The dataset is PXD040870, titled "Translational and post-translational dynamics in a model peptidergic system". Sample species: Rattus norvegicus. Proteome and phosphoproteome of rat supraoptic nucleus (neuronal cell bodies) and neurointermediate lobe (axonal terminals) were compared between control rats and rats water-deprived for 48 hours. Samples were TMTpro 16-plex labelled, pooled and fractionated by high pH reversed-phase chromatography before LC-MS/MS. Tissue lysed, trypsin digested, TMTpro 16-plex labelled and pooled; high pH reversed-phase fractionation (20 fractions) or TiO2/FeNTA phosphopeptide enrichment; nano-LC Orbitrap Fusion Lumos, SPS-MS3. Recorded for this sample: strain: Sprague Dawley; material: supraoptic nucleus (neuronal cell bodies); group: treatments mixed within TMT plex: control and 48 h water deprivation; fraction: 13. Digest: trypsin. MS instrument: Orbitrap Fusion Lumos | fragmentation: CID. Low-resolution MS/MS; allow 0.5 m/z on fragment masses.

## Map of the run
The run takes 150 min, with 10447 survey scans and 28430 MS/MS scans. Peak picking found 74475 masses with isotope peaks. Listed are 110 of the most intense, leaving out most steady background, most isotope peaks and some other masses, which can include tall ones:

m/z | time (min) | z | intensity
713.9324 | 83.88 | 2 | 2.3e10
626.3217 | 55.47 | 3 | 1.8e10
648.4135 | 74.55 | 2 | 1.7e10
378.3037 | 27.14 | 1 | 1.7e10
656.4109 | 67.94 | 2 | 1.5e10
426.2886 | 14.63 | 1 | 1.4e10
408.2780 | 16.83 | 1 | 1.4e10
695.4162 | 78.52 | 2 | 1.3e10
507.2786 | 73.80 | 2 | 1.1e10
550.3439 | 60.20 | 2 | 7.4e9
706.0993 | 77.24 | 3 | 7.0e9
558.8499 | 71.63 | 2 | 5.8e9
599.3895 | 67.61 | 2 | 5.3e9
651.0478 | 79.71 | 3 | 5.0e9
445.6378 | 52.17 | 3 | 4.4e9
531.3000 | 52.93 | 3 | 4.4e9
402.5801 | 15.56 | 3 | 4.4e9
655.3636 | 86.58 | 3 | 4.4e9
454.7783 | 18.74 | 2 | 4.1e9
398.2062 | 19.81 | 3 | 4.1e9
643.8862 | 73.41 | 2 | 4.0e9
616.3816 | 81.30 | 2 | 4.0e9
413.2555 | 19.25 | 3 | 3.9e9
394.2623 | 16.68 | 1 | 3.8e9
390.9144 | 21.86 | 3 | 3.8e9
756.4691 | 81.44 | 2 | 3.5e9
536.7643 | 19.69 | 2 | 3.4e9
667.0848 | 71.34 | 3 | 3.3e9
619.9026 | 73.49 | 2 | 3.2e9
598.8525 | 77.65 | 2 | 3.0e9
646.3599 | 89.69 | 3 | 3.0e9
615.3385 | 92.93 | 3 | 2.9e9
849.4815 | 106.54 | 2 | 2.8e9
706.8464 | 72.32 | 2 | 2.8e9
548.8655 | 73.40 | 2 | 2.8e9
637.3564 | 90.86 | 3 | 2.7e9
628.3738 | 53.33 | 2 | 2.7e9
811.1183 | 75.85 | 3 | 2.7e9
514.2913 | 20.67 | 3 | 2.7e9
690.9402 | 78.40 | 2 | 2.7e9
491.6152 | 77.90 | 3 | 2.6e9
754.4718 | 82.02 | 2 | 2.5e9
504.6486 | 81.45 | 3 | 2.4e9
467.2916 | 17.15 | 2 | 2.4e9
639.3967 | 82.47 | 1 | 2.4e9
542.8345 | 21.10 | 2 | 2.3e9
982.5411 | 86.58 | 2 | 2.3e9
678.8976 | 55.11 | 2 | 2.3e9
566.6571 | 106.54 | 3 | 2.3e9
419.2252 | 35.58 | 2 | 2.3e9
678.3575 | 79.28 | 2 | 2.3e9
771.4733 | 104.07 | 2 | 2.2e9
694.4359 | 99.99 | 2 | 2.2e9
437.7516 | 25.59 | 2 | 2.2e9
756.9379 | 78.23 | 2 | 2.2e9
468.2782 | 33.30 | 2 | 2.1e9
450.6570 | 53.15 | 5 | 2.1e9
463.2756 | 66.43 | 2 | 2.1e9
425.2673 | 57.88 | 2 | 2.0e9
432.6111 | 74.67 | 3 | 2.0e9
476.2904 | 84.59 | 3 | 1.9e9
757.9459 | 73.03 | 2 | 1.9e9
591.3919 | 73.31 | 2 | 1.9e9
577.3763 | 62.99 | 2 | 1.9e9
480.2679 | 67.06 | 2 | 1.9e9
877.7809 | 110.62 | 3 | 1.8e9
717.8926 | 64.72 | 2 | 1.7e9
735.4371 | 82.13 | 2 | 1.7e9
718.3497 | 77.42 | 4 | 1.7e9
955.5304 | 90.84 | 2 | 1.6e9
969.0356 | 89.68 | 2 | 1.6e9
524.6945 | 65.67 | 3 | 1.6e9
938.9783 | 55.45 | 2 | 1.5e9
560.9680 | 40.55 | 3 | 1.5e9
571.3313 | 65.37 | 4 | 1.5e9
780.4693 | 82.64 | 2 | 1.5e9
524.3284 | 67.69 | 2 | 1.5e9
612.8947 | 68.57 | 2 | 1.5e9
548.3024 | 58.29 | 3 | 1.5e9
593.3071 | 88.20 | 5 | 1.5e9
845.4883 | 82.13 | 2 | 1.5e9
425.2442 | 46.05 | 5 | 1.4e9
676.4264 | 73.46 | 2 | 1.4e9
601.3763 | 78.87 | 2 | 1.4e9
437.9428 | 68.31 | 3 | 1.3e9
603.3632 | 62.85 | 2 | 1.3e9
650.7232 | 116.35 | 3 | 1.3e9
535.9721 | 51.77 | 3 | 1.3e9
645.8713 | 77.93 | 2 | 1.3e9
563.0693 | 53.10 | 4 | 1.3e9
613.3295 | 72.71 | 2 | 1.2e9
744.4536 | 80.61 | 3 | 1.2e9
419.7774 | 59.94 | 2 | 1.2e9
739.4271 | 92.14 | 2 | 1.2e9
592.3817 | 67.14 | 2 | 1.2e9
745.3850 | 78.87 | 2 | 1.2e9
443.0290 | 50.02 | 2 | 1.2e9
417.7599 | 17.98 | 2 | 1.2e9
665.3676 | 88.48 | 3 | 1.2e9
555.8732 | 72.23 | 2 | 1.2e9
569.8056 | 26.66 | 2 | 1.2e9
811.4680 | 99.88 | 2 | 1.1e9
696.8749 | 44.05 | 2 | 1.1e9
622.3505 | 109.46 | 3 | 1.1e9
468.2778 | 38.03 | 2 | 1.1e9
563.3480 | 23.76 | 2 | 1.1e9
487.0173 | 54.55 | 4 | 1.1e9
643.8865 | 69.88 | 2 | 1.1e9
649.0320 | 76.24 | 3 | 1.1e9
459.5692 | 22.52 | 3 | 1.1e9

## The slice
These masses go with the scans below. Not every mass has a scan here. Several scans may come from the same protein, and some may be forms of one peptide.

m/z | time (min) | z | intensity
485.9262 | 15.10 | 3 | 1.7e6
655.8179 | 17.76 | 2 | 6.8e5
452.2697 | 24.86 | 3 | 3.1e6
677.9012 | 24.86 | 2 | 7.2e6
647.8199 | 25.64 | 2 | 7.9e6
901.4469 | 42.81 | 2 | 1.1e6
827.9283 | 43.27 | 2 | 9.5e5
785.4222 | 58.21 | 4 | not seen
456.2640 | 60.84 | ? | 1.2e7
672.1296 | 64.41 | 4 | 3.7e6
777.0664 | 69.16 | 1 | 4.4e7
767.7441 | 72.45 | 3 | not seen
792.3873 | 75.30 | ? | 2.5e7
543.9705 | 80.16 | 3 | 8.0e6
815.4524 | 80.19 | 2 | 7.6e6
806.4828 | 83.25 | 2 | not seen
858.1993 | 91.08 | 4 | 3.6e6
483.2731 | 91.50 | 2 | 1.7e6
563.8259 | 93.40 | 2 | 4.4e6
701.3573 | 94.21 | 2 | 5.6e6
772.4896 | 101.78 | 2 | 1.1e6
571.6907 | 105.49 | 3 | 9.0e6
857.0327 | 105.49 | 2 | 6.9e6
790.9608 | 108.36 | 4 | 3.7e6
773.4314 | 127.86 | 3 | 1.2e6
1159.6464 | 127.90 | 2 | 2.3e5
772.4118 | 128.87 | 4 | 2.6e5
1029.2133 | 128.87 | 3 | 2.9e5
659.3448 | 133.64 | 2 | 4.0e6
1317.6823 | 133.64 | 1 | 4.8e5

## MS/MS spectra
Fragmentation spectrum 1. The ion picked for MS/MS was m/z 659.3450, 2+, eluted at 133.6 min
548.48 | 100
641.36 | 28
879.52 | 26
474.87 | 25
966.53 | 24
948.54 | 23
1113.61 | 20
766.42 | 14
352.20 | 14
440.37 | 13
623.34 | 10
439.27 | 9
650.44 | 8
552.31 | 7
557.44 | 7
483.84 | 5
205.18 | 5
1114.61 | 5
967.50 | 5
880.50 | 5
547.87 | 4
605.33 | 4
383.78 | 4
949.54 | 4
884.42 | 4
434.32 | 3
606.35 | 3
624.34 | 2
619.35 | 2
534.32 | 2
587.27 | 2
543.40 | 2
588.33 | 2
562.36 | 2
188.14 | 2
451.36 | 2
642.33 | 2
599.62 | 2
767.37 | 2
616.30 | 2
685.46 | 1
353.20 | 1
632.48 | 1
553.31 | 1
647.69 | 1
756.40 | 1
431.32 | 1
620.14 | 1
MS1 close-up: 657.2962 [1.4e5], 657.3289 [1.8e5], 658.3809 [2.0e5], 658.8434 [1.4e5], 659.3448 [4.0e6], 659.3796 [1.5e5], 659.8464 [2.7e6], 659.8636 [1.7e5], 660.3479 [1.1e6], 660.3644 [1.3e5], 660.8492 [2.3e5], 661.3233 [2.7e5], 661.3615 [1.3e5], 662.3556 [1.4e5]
Putative peptide: [TMTpro]-EQGFLSFW
Confidence: 99%
From: ADP/ATP translocase 1 (Slc25a4, Q05962)
Annotation: [(205.18, "y1"), (352.20, "y2"), (353.20, "y2 isotope"), (434.32, "b1"), (439.27, "y3"), (552.31, "y4"), (553.31, "y4 isotope"), (562.36, "b2"), (619.35, "b3"), (650.44, "precursor-H2O 2+"), (766.42, "b4"), (767.37, "b4 isotope"), (879.52, "b5"), (880.50, "b5 isotope"), (884.42, "y7"), (948.54, "b6-H2O"), (966.53, "b6"), (967.50, "b6 isotope"), (1113.61, "b7"), (1114.61, "b7 isotope")]

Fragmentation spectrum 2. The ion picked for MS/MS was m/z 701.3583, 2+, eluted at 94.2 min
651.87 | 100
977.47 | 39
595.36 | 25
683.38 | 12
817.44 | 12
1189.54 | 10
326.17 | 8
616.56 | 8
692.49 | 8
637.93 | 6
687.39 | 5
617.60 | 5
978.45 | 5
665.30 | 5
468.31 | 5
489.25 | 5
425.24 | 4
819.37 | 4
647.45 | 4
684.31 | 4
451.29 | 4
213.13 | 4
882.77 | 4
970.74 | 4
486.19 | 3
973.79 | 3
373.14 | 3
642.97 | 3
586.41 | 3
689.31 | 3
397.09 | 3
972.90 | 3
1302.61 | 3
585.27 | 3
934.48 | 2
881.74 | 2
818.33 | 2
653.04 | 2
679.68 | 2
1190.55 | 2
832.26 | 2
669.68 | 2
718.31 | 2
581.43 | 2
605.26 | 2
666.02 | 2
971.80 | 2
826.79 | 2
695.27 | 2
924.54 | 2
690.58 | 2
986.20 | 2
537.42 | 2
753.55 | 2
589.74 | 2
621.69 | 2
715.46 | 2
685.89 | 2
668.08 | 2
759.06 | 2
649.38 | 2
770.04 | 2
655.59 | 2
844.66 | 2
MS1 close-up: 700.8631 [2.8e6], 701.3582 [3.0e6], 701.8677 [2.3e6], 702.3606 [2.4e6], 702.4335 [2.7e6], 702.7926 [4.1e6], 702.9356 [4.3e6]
Putative peptide: unassigned

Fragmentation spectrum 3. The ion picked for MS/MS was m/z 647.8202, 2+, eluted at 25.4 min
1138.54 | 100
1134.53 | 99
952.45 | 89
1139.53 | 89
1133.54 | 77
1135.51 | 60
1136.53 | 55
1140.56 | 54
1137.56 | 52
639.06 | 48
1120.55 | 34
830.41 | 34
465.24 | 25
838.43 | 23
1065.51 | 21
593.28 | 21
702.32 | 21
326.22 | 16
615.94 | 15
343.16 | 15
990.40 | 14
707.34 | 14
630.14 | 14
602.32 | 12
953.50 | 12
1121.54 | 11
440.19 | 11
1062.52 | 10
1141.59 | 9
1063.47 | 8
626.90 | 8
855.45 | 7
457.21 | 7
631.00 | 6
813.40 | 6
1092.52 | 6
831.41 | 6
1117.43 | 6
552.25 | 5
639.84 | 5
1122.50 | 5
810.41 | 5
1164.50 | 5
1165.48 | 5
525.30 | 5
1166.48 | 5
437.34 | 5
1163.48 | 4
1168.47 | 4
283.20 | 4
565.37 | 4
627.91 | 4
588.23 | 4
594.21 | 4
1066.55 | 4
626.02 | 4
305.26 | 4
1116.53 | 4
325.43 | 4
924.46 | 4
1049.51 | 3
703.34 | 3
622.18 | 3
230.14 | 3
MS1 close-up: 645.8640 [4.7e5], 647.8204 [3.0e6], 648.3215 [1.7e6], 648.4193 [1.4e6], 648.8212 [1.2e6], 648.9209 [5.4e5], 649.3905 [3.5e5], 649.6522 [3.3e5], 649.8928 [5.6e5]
Putative peptide: [TMTpro]-C[Carbamidomethyl]QGGMNPAR
Confidence: 99%
From: Sortilin (Sort1, O54861)
Annotation: [(326.22, "y3-NH3"), (343.16, "y3"), (437.34, "a1"), (440.19, "y4-NH3"), (457.21, "y4"), (465.24, "b1"), (565.37, "a2"), (588.23, "y5"), (593.28, "b2"), (594.21, "b2 isotope"), (639.06, "precursor-H2O 2+"), (702.32, "y7"), (703.34, "y7 isotope"), (707.34, "b4"), (810.41, "a5"), (813.40, "y8-NH3"), (830.41, "y8"), (831.41, "y8 isotope"), (838.43, "b5"), (924.46, "a6"), (952.45, "b6"), (953.50, "b6 isotope"), (1049.51, "b7"), (1092.52, "a8"), (1120.55, "b8"), (1121.54, "b8 isotope")]

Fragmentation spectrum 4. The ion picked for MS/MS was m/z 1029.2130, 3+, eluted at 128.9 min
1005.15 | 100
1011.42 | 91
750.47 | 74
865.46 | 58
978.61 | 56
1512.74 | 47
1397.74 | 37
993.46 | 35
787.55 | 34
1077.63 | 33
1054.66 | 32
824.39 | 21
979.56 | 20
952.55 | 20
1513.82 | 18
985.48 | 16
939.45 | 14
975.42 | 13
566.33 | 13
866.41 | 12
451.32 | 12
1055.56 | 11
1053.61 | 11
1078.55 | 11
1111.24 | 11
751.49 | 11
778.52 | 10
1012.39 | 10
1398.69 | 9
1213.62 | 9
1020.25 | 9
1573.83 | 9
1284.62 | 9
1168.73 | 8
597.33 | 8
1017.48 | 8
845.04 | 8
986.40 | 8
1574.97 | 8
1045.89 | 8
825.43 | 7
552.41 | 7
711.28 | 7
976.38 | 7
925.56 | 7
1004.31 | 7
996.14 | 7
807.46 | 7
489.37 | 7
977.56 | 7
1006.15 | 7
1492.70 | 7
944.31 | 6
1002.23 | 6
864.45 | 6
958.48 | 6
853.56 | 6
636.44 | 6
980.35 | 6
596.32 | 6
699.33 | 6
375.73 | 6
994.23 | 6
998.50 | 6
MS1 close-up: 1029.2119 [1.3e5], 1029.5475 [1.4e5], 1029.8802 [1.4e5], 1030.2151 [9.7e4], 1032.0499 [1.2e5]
Putative peptide: [TMTpro]-ALFC[Carbamidomethyl]GVTC[Carbamidomethyl]ALDPDGNLVLDPTTK[TMTpro]
Confidence: 99%
From: Exosome complex component RRP46 (Exosc5, A0A8I6GHQ8)
Annotation: [(375.73, "y4 2+"), (451.32, "y1"), (489.37, "b2"), (552.41, "y2"), (750.47, "y4"), (751.49, "y4 isotope"), (778.52, "b4-H2O or y12-H2O 2+"), (787.55, "y12 2+"), (845.04, "y13 2+"), (853.56, "b5"), (865.46, "y5"), (866.41, "y5 isotope"), (939.45, "b15-H2O 2+"), (952.55, "b6"), (978.61, "y6"), (979.56, "y6 isotope"), (996.14, "b16-H2O 2+"), (1005.15, "b16 2+"), (1053.61, "b7"), (1054.66, "b17 2+"), (1077.63, "y7"), (1078.55, "y7 isotope"), (1111.24, "b18 2+"), (1168.73, "b19 2+"), (1213.62, "b8"), (1284.62, "b9"), (1397.74, "b10"), (1398.69, "b10 isotope"), (1512.74, "b11"), (1513.82, "b11 isotope"), (1573.83, "y12"), (1574.97, "y12 isotope")]

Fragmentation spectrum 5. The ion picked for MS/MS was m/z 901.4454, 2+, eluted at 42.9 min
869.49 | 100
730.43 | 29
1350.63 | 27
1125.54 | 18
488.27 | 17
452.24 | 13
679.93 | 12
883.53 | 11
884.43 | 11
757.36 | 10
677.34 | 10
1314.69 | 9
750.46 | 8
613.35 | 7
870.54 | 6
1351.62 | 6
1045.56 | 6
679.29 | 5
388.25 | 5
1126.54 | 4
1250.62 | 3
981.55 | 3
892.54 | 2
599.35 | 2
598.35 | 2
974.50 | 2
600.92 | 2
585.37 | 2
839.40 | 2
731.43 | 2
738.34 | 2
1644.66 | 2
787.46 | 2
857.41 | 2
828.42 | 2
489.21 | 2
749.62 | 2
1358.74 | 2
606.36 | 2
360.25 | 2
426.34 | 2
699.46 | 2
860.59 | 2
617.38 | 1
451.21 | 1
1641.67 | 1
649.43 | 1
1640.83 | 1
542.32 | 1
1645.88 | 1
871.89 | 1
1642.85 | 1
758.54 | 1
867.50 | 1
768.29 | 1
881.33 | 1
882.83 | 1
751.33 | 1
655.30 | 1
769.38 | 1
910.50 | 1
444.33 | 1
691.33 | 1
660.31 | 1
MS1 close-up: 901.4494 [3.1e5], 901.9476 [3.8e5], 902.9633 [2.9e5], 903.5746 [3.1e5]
Putative peptide: [TMTpro]-M[Oxidation]PGAPEAAPGDGAGAGR
Confidence: 99%
From: a variant or close relative of Rho-associated protein kinase 2 (Rock2, Q62868)
Annotation: [(360.25, "y4"), (452.24, "b1"), (488.27, "y6"), (489.21, "y6 isotope"), (585.37, "y7-H2O"), (677.34, "b4"), (757.36, "y9"), (758.54, "y9 isotope"), (892.54, "precursor-H2O 2+"), (974.50, "b7"), (1045.56, "b8"), (1125.54, "y13"), (1126.54, "y13 isotope"), (1314.69, "b11"), (1350.63, "y16"), (1351.62, "y16 isotope")]

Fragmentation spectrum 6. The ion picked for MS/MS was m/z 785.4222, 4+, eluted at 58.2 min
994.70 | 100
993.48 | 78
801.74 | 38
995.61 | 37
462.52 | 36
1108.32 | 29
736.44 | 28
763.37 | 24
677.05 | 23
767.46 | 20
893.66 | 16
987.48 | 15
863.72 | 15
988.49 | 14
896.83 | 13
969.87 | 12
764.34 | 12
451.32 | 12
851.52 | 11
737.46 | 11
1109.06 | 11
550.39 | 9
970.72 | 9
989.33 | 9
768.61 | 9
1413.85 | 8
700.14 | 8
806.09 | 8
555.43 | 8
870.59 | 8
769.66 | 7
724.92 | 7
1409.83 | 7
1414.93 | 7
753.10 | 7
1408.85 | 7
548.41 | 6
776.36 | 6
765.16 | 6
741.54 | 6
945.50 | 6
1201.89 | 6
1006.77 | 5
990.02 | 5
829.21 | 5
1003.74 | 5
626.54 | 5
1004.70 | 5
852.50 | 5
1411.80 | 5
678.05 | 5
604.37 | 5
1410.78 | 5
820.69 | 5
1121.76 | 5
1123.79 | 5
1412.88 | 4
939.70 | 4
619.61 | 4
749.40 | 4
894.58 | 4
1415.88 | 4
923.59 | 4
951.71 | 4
Putative peptide: [TMTpro]-K[TMTpro]ADGEQDEEEK[TMTpro]DDGEVK[TMTpro] with an M+1 precursor
Confidence: 99%
From: Cell division cycle and apoptosis regulator protein 1 (Ccar1, D4A2P1)
Annotation: [(451.32, "y1"), (462.52, "b3 2+"), (550.39, "y2"), (555.43, "b5 2+"), (677.05, "b7 2+ or y12 3+"), (700.14, "y7 2+"), (736.44, "y4"), (741.54, "b8 2+"), (763.37, "b12 3+"), (806.09, "b9 2+"), (851.52, "y5"), (852.50, "y5 isotope"), (863.72, "b15 3+"), (870.59, "b10 2+"), (893.66, "y10 2+"), (896.83, "b16 3+"), (923.59, "b3"), (1108.32, "y14 2+")]

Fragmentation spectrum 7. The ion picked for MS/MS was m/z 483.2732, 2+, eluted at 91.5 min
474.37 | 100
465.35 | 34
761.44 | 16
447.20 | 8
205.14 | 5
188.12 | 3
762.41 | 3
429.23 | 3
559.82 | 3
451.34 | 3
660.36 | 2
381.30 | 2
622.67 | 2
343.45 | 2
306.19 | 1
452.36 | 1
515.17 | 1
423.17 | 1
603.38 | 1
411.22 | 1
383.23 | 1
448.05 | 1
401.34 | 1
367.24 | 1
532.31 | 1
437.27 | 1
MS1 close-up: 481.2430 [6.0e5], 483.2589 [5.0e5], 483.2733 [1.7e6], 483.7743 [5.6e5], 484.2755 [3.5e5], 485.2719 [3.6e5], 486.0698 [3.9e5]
Putative peptide: not identified

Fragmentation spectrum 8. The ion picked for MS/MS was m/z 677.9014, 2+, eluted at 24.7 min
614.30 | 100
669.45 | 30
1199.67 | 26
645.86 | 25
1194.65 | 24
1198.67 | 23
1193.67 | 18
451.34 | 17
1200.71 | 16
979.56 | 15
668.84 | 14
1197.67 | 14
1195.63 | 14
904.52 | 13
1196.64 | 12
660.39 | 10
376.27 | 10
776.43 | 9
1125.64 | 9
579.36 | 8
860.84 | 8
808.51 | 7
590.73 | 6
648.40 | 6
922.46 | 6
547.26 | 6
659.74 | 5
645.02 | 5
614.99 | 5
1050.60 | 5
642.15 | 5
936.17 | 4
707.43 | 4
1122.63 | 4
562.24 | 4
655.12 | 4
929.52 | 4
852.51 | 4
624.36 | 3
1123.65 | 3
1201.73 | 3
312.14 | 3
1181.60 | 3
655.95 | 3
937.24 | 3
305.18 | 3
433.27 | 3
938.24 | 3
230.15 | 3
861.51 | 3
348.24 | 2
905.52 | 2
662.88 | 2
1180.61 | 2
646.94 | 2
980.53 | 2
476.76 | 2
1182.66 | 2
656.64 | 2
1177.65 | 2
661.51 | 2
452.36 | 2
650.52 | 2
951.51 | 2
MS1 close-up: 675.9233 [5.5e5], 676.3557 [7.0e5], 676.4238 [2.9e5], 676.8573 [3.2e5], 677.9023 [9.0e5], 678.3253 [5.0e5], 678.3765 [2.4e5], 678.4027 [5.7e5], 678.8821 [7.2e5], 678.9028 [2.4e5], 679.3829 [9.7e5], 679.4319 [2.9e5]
Putative peptide: [TMTpro]-AGNTQQK[TMTpro]
Confidence: 99%
From: Zinc finger FYVE-type containing 19 (Zfyve19, A0A8I6GL48)
Annotation: [(348.24, "a1"), (376.27, "b1"), (433.27, "b2"), (451.34, "y1"), (452.36, "y1 isotope"), (547.26, "b3"), (579.36, "y2"), (648.40, "b4"), (668.84, "precursor-H2O 2+"), (707.43, "y3"), (776.43, "b5"), (808.51, "y4"), (904.52, "b6"), (922.46, "y5"), (979.56, "y6"), (980.53, "y6 isotope")]

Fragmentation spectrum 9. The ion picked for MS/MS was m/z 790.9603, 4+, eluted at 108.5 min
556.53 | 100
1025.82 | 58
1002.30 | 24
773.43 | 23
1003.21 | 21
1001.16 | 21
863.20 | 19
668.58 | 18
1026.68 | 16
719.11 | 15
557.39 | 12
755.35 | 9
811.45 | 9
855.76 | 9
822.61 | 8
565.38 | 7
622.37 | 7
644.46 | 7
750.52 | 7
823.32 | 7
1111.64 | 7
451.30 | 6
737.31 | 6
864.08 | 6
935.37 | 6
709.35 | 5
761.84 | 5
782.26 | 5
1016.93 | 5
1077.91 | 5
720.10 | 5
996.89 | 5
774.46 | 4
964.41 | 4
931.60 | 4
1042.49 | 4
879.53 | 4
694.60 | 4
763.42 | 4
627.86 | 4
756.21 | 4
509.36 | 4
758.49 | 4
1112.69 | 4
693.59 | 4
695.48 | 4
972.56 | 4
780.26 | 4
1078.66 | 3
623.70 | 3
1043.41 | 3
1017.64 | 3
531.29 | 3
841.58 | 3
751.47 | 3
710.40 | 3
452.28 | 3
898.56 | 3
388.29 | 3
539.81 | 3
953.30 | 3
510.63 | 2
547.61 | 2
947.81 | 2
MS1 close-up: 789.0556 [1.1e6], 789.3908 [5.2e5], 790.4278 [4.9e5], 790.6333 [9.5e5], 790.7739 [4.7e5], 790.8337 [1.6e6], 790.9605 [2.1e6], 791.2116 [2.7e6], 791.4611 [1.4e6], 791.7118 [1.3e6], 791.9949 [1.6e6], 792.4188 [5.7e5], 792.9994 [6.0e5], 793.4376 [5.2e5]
Putative peptide: [TMTpro]-FGLQEQATLK[TMTpro]PLDPVLC[Carbamidomethyl]TLRPR
Confidence: 90%
From: Cholesterol 24-hydroxylase (Cyp46a1_predicted, A6KBG0)
Annotation: [(509.36, "b2"), (556.53, "y9 2+"), (622.37, "b3"), (719.11, "y12 2+"), (750.52, "b4"), (751.47, "b4 isotope"), (863.20, "b10 2+"), (879.53, "b5"), (1025.82, "b13 2+"), (1111.64, "y9"), (1112.69, "y9 isotope")]

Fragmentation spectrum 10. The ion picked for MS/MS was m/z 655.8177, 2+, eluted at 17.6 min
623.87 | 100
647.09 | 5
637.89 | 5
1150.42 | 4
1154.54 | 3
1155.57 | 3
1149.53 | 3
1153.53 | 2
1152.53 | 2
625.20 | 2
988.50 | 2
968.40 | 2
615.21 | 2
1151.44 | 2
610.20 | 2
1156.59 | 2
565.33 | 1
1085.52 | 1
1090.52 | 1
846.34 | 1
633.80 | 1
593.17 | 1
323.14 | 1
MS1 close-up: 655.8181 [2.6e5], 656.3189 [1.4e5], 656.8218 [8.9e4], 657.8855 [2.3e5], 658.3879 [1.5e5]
Putative peptide: [TMTpro]-C[Carbamidomethyl]QGGM[Oxidation]NPAR
Confidence: 90%
From: Sortilin (Sort1, O54861)
Annotation: [(968.40, "b6")]

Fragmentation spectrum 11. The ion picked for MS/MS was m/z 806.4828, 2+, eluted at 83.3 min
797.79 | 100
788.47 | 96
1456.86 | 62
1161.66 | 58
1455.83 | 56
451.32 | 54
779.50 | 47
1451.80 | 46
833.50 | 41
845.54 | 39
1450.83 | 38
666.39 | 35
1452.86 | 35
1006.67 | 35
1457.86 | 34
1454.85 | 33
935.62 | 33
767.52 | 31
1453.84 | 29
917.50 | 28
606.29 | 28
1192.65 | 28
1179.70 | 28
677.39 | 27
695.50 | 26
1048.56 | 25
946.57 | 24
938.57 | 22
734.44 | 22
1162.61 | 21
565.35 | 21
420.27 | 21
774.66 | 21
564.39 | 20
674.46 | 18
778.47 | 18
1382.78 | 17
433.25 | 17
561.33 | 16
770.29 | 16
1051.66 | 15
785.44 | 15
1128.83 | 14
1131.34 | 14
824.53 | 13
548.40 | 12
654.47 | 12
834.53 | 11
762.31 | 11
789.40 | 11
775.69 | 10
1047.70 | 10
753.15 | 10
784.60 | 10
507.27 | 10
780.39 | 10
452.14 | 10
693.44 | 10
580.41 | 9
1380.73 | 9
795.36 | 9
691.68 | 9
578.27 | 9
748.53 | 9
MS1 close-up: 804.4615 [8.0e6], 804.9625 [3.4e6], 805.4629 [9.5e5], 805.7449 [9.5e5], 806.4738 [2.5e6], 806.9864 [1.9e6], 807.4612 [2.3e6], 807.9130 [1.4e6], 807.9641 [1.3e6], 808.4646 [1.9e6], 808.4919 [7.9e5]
Putative peptide: [TMTpro]-N[Deamidated]SVAGVLTNK[TMTpro]
Confidence: 99%
From: Zinc finger C2HC domain-containing protein 1A (Zc2hc1a, A0A8I6AU51)
Annotation: [(420.27, "b1"), (433.25, "y1-H2O"), (451.32, "y1"), (452.14, "y1 isotope"), (507.27, "b2"), (565.35, "y2"), (578.27, "a3"), (606.29, "b3"), (666.39, "y3"), (677.39, "b4"), (734.44, "b5"), (779.50, "y4"), (780.39, "y4 isotope"), (797.79, "precursor-H2O 2+"), (833.50, "b6"), (834.53, "b6 isotope"), (935.62, "y6"), (946.57, "b7"), (1006.67, "y7"), (1047.70, "b8"), (1161.66, "b9"), (1162.61, "b9 isotope"), (1192.65, "y9")]

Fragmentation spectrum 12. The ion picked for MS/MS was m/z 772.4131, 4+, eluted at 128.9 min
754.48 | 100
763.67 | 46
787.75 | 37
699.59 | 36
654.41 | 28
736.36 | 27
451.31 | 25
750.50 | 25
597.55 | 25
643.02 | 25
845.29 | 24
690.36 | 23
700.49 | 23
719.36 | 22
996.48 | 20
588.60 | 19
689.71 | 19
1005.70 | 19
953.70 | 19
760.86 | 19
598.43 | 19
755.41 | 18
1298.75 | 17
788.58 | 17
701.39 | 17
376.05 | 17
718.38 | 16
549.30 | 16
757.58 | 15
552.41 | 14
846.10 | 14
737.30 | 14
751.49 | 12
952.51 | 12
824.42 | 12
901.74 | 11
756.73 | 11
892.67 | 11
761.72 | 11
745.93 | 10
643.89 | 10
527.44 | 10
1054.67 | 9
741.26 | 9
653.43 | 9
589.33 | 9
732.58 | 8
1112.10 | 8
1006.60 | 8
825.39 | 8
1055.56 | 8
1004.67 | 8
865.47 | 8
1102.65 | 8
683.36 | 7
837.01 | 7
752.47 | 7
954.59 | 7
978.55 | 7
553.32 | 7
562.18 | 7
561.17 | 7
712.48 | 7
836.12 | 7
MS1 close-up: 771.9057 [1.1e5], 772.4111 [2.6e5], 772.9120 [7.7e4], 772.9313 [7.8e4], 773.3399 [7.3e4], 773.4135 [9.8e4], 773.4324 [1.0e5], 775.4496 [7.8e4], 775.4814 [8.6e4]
Putative peptide: [TMTpro]-ALFC[Carbamidomethyl]GVTC[Carbamidomethyl]ALDPDGNLVLDPTTK[TMTpro] with an M+1 precursor
Confidence: 98%
From: Exosome complex component RRP46 (Exosc5, A0A8I6GHQ8)
Annotation: [(451.31, "y1"), (552.41, "y2"), (553.32, "y2 isotope"), (653.43, "y3"), (699.59, "b10 2+"), (750.50, "y4"), (751.49, "y4 isotope"), (787.75, "y12 2+"), (836.12, "y13-H2O 2+"), (845.29, "y13 2+"), (865.47, "y5"), (901.74, "y14 2+"), (952.51, "b6"), (978.55, "y6"), (1054.67, "b17 2+")]

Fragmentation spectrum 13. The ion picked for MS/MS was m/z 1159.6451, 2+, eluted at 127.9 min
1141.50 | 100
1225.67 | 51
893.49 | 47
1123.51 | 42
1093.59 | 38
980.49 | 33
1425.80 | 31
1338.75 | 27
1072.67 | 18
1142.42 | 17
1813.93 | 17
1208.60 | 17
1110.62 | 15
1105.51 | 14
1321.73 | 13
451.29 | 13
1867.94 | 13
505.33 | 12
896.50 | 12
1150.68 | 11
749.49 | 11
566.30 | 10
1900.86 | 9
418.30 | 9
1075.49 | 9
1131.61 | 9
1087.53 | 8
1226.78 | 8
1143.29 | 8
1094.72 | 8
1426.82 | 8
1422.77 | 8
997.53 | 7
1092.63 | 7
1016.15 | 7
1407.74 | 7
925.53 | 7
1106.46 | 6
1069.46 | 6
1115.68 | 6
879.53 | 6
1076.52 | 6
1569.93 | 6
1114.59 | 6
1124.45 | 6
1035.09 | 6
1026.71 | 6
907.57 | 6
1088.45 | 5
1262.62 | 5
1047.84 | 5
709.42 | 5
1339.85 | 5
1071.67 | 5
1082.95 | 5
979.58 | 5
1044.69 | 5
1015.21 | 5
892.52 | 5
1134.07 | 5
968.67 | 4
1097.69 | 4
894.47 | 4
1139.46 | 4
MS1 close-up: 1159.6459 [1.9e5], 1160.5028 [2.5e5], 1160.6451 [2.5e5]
Putative peptide: [TMTpro]-LSPFFTLDLSPTEDK[TMTpro]
Confidence: 99%
From: Rho GTPase activating protein 32 (Arhgap32, A0ABK0LN08)
Annotation: [(418.30, "b1"), (451.29, "y1"), (505.33, "b2"), (566.30, "y2"), (749.49, "b4"), (893.49, "y5"), (894.47, "y5 isotope"), (896.50, "b5"), (907.57, "y13 2+"), (979.58, "b6-H2O"), (980.49, "y6"), (997.53, "b6"), (1075.49, "y7-H2O"), (1092.63, "b7-H2O"), (1093.59, "y7"), (1094.72, "y7 isotope"), (1110.62, "b7"), (1150.68, "precursor-H2O 2+"), (1208.60, "y8"), (1225.67, "b8"), (1226.78, "b8 isotope"), (1321.73, "y9"), (1338.75, "b9"), (1339.85, "b9 isotope"), (1407.74, "b10-H2O"), (1422.77, "y10"), (1425.80, "b10"), (1426.82, "b10 isotope"), (1569.93, "y11"), (1813.93, "y13"), (1867.94, "b14"), (1900.86, "y14")]

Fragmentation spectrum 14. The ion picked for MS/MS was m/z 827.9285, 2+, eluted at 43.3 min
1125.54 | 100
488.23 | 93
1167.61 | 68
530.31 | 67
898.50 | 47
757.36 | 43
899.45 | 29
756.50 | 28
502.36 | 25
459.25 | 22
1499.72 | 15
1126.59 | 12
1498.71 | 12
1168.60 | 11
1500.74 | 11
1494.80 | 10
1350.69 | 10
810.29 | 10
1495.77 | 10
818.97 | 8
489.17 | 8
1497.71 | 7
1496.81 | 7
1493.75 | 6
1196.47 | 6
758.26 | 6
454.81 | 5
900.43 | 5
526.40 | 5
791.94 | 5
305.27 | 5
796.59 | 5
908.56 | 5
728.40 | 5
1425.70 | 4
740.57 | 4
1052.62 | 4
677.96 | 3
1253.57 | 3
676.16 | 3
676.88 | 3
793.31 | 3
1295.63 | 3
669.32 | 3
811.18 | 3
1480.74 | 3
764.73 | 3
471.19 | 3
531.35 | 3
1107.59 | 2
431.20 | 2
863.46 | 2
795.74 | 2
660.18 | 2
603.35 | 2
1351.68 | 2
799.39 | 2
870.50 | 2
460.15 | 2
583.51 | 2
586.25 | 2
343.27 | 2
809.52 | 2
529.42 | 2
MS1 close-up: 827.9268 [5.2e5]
Against scan 5, this peptide measures about 147.03 Da lighter. Shared peaks include scan 5's y6, y9 and y13. Moved by the same mass: scan 5's b4 to 530.31 (b3 here), b8 to 898.50 (b7 here), b11 to 1167.61 (b10 here).
Putative peptide: [TMTpro]-PGAPEAAPGDGAGAGR
Confidence: 99%
From: a variant or close relative of Rho-associated protein kinase 2 (Rock2, Q62868)
Annotation: [(343.27, "y4-NH3"), (459.25, "b2"), (460.15, "b2 isotope"), (471.19, "y6-NH3"), (488.23, "y6"), (489.17, "y6 isotope"), (502.36, "a3"), (530.31, "b3"), (531.35, "b3 isotope"), (586.25, "y7-NH3"), (603.35, "y7"), (728.40, "a5"), (756.50, "b5"), (757.36, "y9"), (758.26, "y9 isotope"), (799.39, "a6"), (809.52, "b6-H2O"), (818.97, "precursor-H2O 2+"), (870.50, "a7"), (898.50, "b7"), (899.45, "y11"), (900.43, "y11 isotope"), (1052.62, "b9"), (1107.59, "y13-H2O"), (1125.54, "y13"), (1126.59, "y13 isotope"), (1167.61, "b10"), (1168.60, "b10 isotope"), (1196.47, "y14"), (1253.57, "y15"), (1295.63, "b12"), (1480.74, "b15")]

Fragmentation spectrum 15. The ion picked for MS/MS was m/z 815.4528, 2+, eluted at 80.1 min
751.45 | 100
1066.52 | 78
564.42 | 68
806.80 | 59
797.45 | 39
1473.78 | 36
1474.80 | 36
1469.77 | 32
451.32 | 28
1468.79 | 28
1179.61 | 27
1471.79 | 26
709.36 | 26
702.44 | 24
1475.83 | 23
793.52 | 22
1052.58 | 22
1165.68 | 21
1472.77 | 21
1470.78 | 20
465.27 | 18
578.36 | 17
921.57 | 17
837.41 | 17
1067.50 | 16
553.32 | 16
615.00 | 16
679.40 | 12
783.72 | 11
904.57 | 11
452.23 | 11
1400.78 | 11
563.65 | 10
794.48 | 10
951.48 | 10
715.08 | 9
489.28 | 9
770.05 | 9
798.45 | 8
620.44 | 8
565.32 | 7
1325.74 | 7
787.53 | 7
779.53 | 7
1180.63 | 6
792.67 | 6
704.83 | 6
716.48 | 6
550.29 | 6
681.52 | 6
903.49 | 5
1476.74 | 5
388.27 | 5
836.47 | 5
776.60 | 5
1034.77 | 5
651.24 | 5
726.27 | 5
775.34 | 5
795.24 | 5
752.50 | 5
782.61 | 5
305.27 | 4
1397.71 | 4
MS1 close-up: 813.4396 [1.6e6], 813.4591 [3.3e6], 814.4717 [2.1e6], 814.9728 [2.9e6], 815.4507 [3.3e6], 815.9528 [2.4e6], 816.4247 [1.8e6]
Putative peptide: [TMTpro]-C[Carbamidomethyl]LMQNDLK[TMTpro]
Confidence: 99%
From: Rho-associated protein kinase 2 (Rock2, Q62868)
Annotation: [(388.27, "y4-H2O 2+"), (451.32, "y1"), (452.23, "y1 isotope"), (465.27, "b1"), (550.29, "a2"), (564.42, "y2"), (565.32, "y2 isotope"), (578.36, "b2"), (679.40, "y3"), (681.52, "a3"), (709.36, "b3"), (775.34, "y4-H2O"), (776.60, "y4-NH3"), (793.52, "y4"), (794.48, "y4 isotope"), (806.80, "precursor-H2O 2+"), (837.41, "b4"), (903.49, "y5-H2O"), (904.57, "y5-NH3"), (921.57, "y5"), (951.48, "b5"), (1052.58, "y6"), (1066.52, "b6"), (1067.50, "b6 isotope"), (1165.68, "y7"), (1179.61, "b7"), (1180.63, "b7 isotope")]

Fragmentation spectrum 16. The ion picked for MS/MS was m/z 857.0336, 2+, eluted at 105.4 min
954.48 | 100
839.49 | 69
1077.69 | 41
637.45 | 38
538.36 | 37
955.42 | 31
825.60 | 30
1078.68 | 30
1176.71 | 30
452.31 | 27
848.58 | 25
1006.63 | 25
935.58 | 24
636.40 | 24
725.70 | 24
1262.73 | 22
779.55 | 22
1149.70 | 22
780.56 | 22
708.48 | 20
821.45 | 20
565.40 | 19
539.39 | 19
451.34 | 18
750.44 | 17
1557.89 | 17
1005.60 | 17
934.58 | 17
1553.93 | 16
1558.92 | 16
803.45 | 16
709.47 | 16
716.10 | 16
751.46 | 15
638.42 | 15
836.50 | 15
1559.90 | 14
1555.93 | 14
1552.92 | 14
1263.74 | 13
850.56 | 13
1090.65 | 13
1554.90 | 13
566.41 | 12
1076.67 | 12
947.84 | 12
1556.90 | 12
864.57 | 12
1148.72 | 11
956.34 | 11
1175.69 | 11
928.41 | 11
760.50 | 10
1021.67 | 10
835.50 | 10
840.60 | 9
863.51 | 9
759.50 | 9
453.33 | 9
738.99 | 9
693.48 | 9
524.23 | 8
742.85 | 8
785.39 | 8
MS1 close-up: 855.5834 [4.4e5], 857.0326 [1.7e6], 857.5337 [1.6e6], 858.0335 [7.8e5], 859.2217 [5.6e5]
Putative peptide: [TMTpro]-FLAGGIAAAVSK[TMTpro]
Confidence: 99%
From: ADP/ATP translocase 1 (Slc25a4, Q05962)
Annotation: [(451.34, "y1"), (452.31, "b1"), (453.33, "b1 isotope"), (538.36, "y2"), (565.40, "b2"), (636.40, "b3"), (637.45, "y3"), (638.42, "y3 isotope"), (693.48, "b4"), (708.48, "y4"), (750.44, "b5"), (779.55, "y5"), (850.56, "y6"), (863.51, "b6"), (934.58, "b7"), (1005.60, "b8"), (1076.67, "b9"), (1077.69, "y9"), (1078.68, "y9 isotope"), (1148.72, "y10"), (1175.69, "b10"), (1262.73, "b11"), (1263.74, "b11 isotope")]

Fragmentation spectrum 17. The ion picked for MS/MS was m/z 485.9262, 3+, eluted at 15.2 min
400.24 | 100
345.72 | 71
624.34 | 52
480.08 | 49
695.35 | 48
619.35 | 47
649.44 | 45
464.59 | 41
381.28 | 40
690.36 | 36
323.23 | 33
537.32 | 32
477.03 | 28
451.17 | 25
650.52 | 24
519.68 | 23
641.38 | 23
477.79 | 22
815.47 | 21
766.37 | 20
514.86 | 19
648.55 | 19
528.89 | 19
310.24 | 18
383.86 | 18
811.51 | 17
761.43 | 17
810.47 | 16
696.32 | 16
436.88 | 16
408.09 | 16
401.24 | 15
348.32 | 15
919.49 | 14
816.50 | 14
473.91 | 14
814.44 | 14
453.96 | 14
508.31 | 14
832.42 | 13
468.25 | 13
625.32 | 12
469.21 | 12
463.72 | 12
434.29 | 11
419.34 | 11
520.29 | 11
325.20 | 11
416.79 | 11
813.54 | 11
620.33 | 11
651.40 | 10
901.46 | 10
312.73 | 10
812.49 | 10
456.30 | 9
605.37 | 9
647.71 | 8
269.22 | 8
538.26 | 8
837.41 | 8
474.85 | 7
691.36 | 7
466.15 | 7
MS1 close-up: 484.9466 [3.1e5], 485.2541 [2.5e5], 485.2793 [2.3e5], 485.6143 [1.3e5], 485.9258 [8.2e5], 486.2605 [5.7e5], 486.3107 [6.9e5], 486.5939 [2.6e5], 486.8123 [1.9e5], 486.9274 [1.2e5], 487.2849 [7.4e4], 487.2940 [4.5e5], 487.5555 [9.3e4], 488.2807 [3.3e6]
Putative peptide: [TMTpro]-EGQAAASHPQR
Confidence: 99%
From: Endoplasmic reticulum metallopeptidase 1 (Ermp1, Q6UPR8)
Annotation: [(269.22, "y4 2+"), (312.73, "y5 2+"), (348.32, "y6 2+"), (381.28, "b5 2+"), (383.86, "y7 2+"), (400.24, "y3"), (401.24, "y3 isotope"), (416.79, "b6 2+"), (419.34, "y8 2+"), (434.29, "b1"), (480.08, "precursor-H2O 3+"), (528.89, "b8 2+"), (537.32, "y4"), (538.26, "y4 isotope"), (619.35, "b3"), (620.33, "b3 isotope"), (624.34, "y5"), (625.32, "y5 isotope"), (641.38, "b10 2+"), (690.36, "b4"), (691.36, "b4 isotope"), (695.35, "y6"), (696.32, "y6 isotope"), (761.43, "b5"), (766.37, "y7"), (814.44, "b6-H2O"), (832.42, "b6"), (837.41, "y8"), (901.46, "b7-H2O"), (919.49, "b7")]

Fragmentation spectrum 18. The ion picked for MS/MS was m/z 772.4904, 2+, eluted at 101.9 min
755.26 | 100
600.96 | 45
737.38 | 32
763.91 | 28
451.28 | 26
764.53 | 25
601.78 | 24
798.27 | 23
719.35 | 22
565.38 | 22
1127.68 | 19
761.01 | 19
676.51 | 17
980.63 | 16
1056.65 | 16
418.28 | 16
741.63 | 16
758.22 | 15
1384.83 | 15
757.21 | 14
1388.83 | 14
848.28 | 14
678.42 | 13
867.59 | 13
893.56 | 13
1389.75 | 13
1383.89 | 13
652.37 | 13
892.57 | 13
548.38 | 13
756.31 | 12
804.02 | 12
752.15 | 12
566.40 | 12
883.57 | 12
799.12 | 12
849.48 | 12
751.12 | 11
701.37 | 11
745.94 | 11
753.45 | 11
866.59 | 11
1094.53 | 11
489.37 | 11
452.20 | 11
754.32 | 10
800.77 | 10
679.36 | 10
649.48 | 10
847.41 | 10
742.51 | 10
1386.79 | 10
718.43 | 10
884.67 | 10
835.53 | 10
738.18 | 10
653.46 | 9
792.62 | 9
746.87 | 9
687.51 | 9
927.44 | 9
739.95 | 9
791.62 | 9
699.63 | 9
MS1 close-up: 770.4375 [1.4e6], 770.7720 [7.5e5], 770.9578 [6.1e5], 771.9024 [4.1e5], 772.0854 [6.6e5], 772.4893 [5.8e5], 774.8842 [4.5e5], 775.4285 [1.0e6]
Putative peptide: [TMTpro]-LAYTLLNK[TMTpro]
Confidence: 90%
From: Disco-interacting protein 2 homolog B (Dip2b, A0ABK0M0J6)
Annotation: [(418.28, "b1"), (451.28, "y1"), (452.20, "y1 isotope"), (489.37, "b2"), (548.38, "y2-NH3"), (565.38, "y2"), (652.37, "b3"), (678.42, "y3"), (753.45, "b4"), (791.62, "y4"), (866.59, "b5"), (892.57, "y5")]

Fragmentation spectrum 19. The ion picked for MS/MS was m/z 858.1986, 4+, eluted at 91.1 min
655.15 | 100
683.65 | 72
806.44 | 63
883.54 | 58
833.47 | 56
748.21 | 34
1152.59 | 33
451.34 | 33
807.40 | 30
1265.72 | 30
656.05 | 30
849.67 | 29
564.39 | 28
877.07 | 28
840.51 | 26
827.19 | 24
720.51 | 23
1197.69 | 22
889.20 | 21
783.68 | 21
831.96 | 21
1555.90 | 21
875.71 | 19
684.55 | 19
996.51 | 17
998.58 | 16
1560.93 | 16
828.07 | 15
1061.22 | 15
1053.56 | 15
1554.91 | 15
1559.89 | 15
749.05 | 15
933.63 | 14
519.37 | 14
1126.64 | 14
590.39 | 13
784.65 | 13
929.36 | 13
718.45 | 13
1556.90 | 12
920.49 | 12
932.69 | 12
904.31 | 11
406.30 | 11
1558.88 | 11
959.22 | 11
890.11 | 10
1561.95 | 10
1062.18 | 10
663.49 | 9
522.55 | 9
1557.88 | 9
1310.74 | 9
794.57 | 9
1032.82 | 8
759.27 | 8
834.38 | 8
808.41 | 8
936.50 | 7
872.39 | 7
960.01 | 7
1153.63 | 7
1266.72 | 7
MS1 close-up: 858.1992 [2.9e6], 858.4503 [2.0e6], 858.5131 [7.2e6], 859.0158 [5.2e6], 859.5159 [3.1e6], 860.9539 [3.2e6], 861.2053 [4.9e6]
Putative peptide: [TMTpro]-GDSEIPSSGDEGEIVSAEGPPAPELK[TMTpro]PR with an M+1 precursor
Confidence: 90%
From: Neurocan core protein (Ncan, P55067)
Annotation: [(522.55, "y6 2+"), (564.39, "b3"), (655.15, "y9 2+"), (683.65, "y10 2+"), (748.21, "y11 2+"), (783.68, "y12 2+"), (806.44, "b5"), (807.40, "b5 isotope"), (827.19, "y13 2+"), (889.20, "b15 2+"), (932.69, "b16 2+"), (959.22, "b17-H2O 2+"), (1032.82, "b18 2+"), (1061.22, "b19 2+")]

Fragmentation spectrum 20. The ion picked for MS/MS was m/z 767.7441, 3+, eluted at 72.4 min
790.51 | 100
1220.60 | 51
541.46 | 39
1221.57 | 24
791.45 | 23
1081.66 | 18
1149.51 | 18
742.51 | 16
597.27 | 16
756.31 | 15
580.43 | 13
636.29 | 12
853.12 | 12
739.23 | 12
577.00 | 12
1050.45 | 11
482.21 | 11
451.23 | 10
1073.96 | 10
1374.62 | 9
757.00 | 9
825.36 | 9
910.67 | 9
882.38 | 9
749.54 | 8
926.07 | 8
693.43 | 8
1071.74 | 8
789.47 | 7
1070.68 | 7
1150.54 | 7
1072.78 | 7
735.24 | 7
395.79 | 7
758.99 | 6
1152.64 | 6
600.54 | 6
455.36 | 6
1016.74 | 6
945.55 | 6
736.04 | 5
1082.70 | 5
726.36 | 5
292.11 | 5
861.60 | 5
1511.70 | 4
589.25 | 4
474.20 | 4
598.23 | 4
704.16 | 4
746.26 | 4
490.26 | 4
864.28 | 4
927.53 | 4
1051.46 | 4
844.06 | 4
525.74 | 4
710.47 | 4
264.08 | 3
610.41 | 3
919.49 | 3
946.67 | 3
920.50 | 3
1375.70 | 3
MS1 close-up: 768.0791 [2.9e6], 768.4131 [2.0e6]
Putative peptide: [Acetyl]-ARPDDEVGPAVAPGHPLEK[TMTpro]
Confidence: 99%
From: Choline/ethanolamine transporter FLVCR1 (Flvcr1, M0RB11)
Annotation: [(395.79, "y4 2+"), (451.23, "y1"), (482.21, "b4"), (490.26, "b9 2+"), (525.74, "b10 2+"), (541.46, "y7 2+"), (577.00, "y8 2+"), (580.43, "y2"), (597.27, "b5"), (598.23, "b5 isotope"), (693.43, "y3"), (710.47, "y11 2+"), (726.36, "b6"), (739.23, "y12 2+"), (756.31, "b15 2+"), (790.51, "y4"), (791.45, "y4 isotope"), (825.36, "b7"), (844.06, "y14-H2O 2+"), (853.12, "y14 2+"), (861.60, "b17 2+"), (864.28, "b8-H2O"), (882.38, "b8"), (910.67, "y15 2+"), (926.07, "b18 2+"), (927.53, "y5"), (1016.74, "y17 2+"), (1050.45, "b10"), (1051.46, "b10 isotope"), (1081.66, "y7"), (1082.70, "y7 isotope"), (1149.51, "b11"), (1150.54, "b11 isotope"), (1152.64, "y8"), (1220.60, "b12"), (1221.57, "b12 isotope"), (1374.62, "b14"), (1375.70, "b14 isotope"), (1511.70, "b15")]

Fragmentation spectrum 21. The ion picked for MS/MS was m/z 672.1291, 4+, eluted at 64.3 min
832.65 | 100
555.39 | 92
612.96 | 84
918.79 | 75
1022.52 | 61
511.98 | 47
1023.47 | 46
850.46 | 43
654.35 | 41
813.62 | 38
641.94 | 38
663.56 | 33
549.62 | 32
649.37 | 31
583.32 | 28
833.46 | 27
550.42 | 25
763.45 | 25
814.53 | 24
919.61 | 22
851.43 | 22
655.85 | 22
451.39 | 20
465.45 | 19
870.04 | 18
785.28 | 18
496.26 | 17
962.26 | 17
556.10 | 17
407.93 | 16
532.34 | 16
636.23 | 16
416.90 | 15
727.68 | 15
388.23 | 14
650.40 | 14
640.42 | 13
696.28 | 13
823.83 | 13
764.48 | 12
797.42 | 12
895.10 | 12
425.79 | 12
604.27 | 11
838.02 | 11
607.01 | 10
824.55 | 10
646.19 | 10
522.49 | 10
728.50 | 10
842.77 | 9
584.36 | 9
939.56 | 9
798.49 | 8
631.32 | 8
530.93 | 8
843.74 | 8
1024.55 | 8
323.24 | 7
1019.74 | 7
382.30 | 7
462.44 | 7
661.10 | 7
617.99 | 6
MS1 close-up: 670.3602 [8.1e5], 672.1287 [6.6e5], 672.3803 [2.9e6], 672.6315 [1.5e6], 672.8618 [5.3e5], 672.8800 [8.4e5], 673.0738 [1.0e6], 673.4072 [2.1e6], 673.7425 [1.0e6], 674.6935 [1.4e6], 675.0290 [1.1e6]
Putative peptide: [TMTpro]-ASSVNSPLGNK[TMTpro]PQTLSPSHR
Confidence: 99%
From: Zinc finger C2HC domain-containing protein 1A (Zc2hc1a, A0A8I6AU51)
Annotation: [(496.26, "y4"), (511.98, "y9 2+"), (530.93, "b8 2+"), (532.34, "b3-H2O"), (583.32, "y5"), (584.36, "y5 isotope"), (612.96, "y14 3+"), (641.94, "y15 3+"), (649.37, "b4"), (650.40, "b4 isotope"), (696.28, "y6"), (763.45, "b5"), (764.48, "b5 isotope"), (785.28, "y11 2+"), (797.42, "y7"), (813.62, "y12 2+"), (832.65, "b11 2+"), (850.46, "b6"), (851.43, "b6 isotope"), (870.04, "y13 2+"), (918.79, "y14 2+"), (962.26, "y15 2+"), (1022.52, "y9"), (1023.47, "y9 isotope")]

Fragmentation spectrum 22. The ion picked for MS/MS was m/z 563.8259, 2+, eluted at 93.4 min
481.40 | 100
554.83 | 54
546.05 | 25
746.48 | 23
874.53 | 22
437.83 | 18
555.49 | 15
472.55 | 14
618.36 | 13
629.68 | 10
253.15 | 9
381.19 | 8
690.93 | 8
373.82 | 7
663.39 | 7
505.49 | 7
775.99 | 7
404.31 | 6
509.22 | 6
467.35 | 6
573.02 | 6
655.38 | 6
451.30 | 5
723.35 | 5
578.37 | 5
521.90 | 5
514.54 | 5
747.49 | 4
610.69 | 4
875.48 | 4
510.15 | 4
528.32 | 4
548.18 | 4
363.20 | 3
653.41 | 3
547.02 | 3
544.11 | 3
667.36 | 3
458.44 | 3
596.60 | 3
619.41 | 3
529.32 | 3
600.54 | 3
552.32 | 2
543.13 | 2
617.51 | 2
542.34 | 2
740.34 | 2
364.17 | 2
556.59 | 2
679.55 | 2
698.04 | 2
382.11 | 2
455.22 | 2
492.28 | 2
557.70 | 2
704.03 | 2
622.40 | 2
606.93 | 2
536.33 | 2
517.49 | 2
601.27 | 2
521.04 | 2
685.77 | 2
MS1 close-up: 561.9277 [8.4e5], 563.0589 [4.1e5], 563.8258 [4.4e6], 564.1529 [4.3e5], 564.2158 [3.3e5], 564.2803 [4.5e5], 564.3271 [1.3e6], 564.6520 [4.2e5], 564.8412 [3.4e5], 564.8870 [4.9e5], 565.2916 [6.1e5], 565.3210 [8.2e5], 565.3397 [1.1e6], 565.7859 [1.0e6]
Putative peptide: [TMTpro]-VTLQQSF
Confidence: 98%
From: Disco-interacting protein 2 homolog B (Dip2b, A0ABK0M0J6)
Annotation: [(253.15, "y2"), (363.20, "y3-H2O"), (381.19, "y3"), (382.11, "y3 isotope"), (404.31, "b1"), (509.22, "y4"), (554.83, "precursor-H2O 2+"), (618.36, "b3"), (619.41, "b3 isotope"), (622.40, "y5"), (723.35, "y6"), (746.48, "b4"), (747.49, "b4 isotope"), (874.53, "b5"), (875.48, "b5 isotope")]

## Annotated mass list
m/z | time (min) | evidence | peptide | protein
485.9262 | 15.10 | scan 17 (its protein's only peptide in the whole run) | [TMTpro]-EGQAAASHPQR | Ermp1 (rests on one peptide)
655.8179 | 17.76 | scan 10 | [TMTpro]-C[Carbamidomethyl]QGGM[Oxidation]NPAR | Sort1
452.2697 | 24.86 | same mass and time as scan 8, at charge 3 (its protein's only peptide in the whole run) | [TMTpro]-AGNTQQK[TMTpro] | Zfyve19 (rests on one peptide)
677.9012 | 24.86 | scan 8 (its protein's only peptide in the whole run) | [TMTpro]-AGNTQQK[TMTpro] | Zfyve19 (rests on one peptide)
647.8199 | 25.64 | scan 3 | [TMTpro]-C[Carbamidomethyl]QGGMNPAR | Sort1
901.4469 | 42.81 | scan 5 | [TMTpro]-M[Oxidation]PGAPEAAPGDGAGAGR | a variant or close relative of Rock2
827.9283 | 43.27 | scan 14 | [TMTpro]-PGAPEAAPGDGAGAGR | a variant or close relative of Rock2
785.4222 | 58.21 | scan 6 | [TMTpro]-K[TMTpro]ADGEQDEEEK[TMTpro]DDGEVK[TMTpro] with an M+1 precursor | Ccar1
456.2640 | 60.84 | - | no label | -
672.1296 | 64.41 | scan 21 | [TMTpro]-ASSVNSPLGNK[TMTpro]PQTLSPSHR | Zc2hc1a
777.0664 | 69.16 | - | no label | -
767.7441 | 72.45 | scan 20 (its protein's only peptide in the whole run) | [Acetyl]-ARPDDEVGPAVAPGHPLEK[TMTpro] | Flvcr1 (rests on one peptide)
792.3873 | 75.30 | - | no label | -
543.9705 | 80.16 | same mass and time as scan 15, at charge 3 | [TMTpro]-C[Carbamidomethyl]LMQNDLK[TMTpro] | Rock2
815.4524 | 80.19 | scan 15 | [TMTpro]-C[Carbamidomethyl]LMQNDLK[TMTpro] | Rock2
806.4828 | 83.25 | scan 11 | [TMTpro]-N[Deamidated]SVAGVLTNK[TMTpro] | Zc2hc1a
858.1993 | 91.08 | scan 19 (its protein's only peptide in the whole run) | [TMTpro]-GDSEIPSSGDEGEIVSAEGPPAPELK[TMTpro]PR with an M+1 precursor | Ncan (rests on one peptide)
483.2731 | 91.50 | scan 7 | no label | -
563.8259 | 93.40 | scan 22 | [TMTpro]-VTLQQSF | Dip2b
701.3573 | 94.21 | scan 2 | no label | -
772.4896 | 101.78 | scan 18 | [TMTpro]-LAYTLLNK[TMTpro] | Dip2b
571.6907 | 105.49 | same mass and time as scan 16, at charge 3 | [TMTpro]-FLAGGIAAAVSK[TMTpro] | Slc25a4
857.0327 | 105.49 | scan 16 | [TMTpro]-FLAGGIAAAVSK[TMTpro] | Slc25a4
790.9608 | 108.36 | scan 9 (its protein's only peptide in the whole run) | [TMTpro]-FGLQEQATLK[TMTpro]PLDPVLC[Carbamidomethyl]TLRPR | Cholesterol 24-hydroxylase (A6KBG0) (rests on one peptide)
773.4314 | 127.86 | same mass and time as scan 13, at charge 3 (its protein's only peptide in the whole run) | [TMTpro]-LSPFFTLDLSPTEDK[TMTpro] | Arhgap32 (rests on one peptide)
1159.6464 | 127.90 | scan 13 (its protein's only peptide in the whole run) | [TMTpro]-LSPFFTLDLSPTEDK[TMTpro] | Arhgap32 (rests on one peptide)
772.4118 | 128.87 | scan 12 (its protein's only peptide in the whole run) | [TMTpro]-ALFC[Carbamidomethyl]GVTC[Carbamidomethyl]ALDPDGNLVLDPTTK[TMTpro] with an M+1 precursor | Exosc5 (rests on one peptide)
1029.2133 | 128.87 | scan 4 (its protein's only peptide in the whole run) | [TMTpro]-ALFC[Carbamidomethyl]GVTC[Carbamidomethyl]ALDPDGNLVLDPTTK[TMTpro] | Exosc5 (rests on one peptide)
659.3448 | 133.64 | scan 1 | [TMTpro]-EQGFLSFW | Slc25a4
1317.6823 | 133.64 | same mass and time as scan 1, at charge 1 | [TMTpro]-EQGFLSFW | Slc25a4

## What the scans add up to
- Scans 1 and 16: 2 peptides of ADP/ATP translocase 1 (Slc25a4, Q05962). These scans cover residues 12-23 and 64-71 of its 298 residues.
- Scans 5, 14 and 15: 3 peptides of Rho-associated protein kinase 2 (Rock2, Q62868) or of its close relatives.
- Scans 11 and 21: 2 peptides of Zinc finger C2HC domain-containing protein 1A (Zc2hc1a, A0A8I6AU51). These scans cover residues 269-288 and 312-321 of its 386 residues.
- Scans 18 and 22: 2 peptides of Disco-interacting protein 2 homolog B (Dip2b, A0ABK0M0J6). These scans cover residues 378-385 and 1334-1340 of its 1618 residues.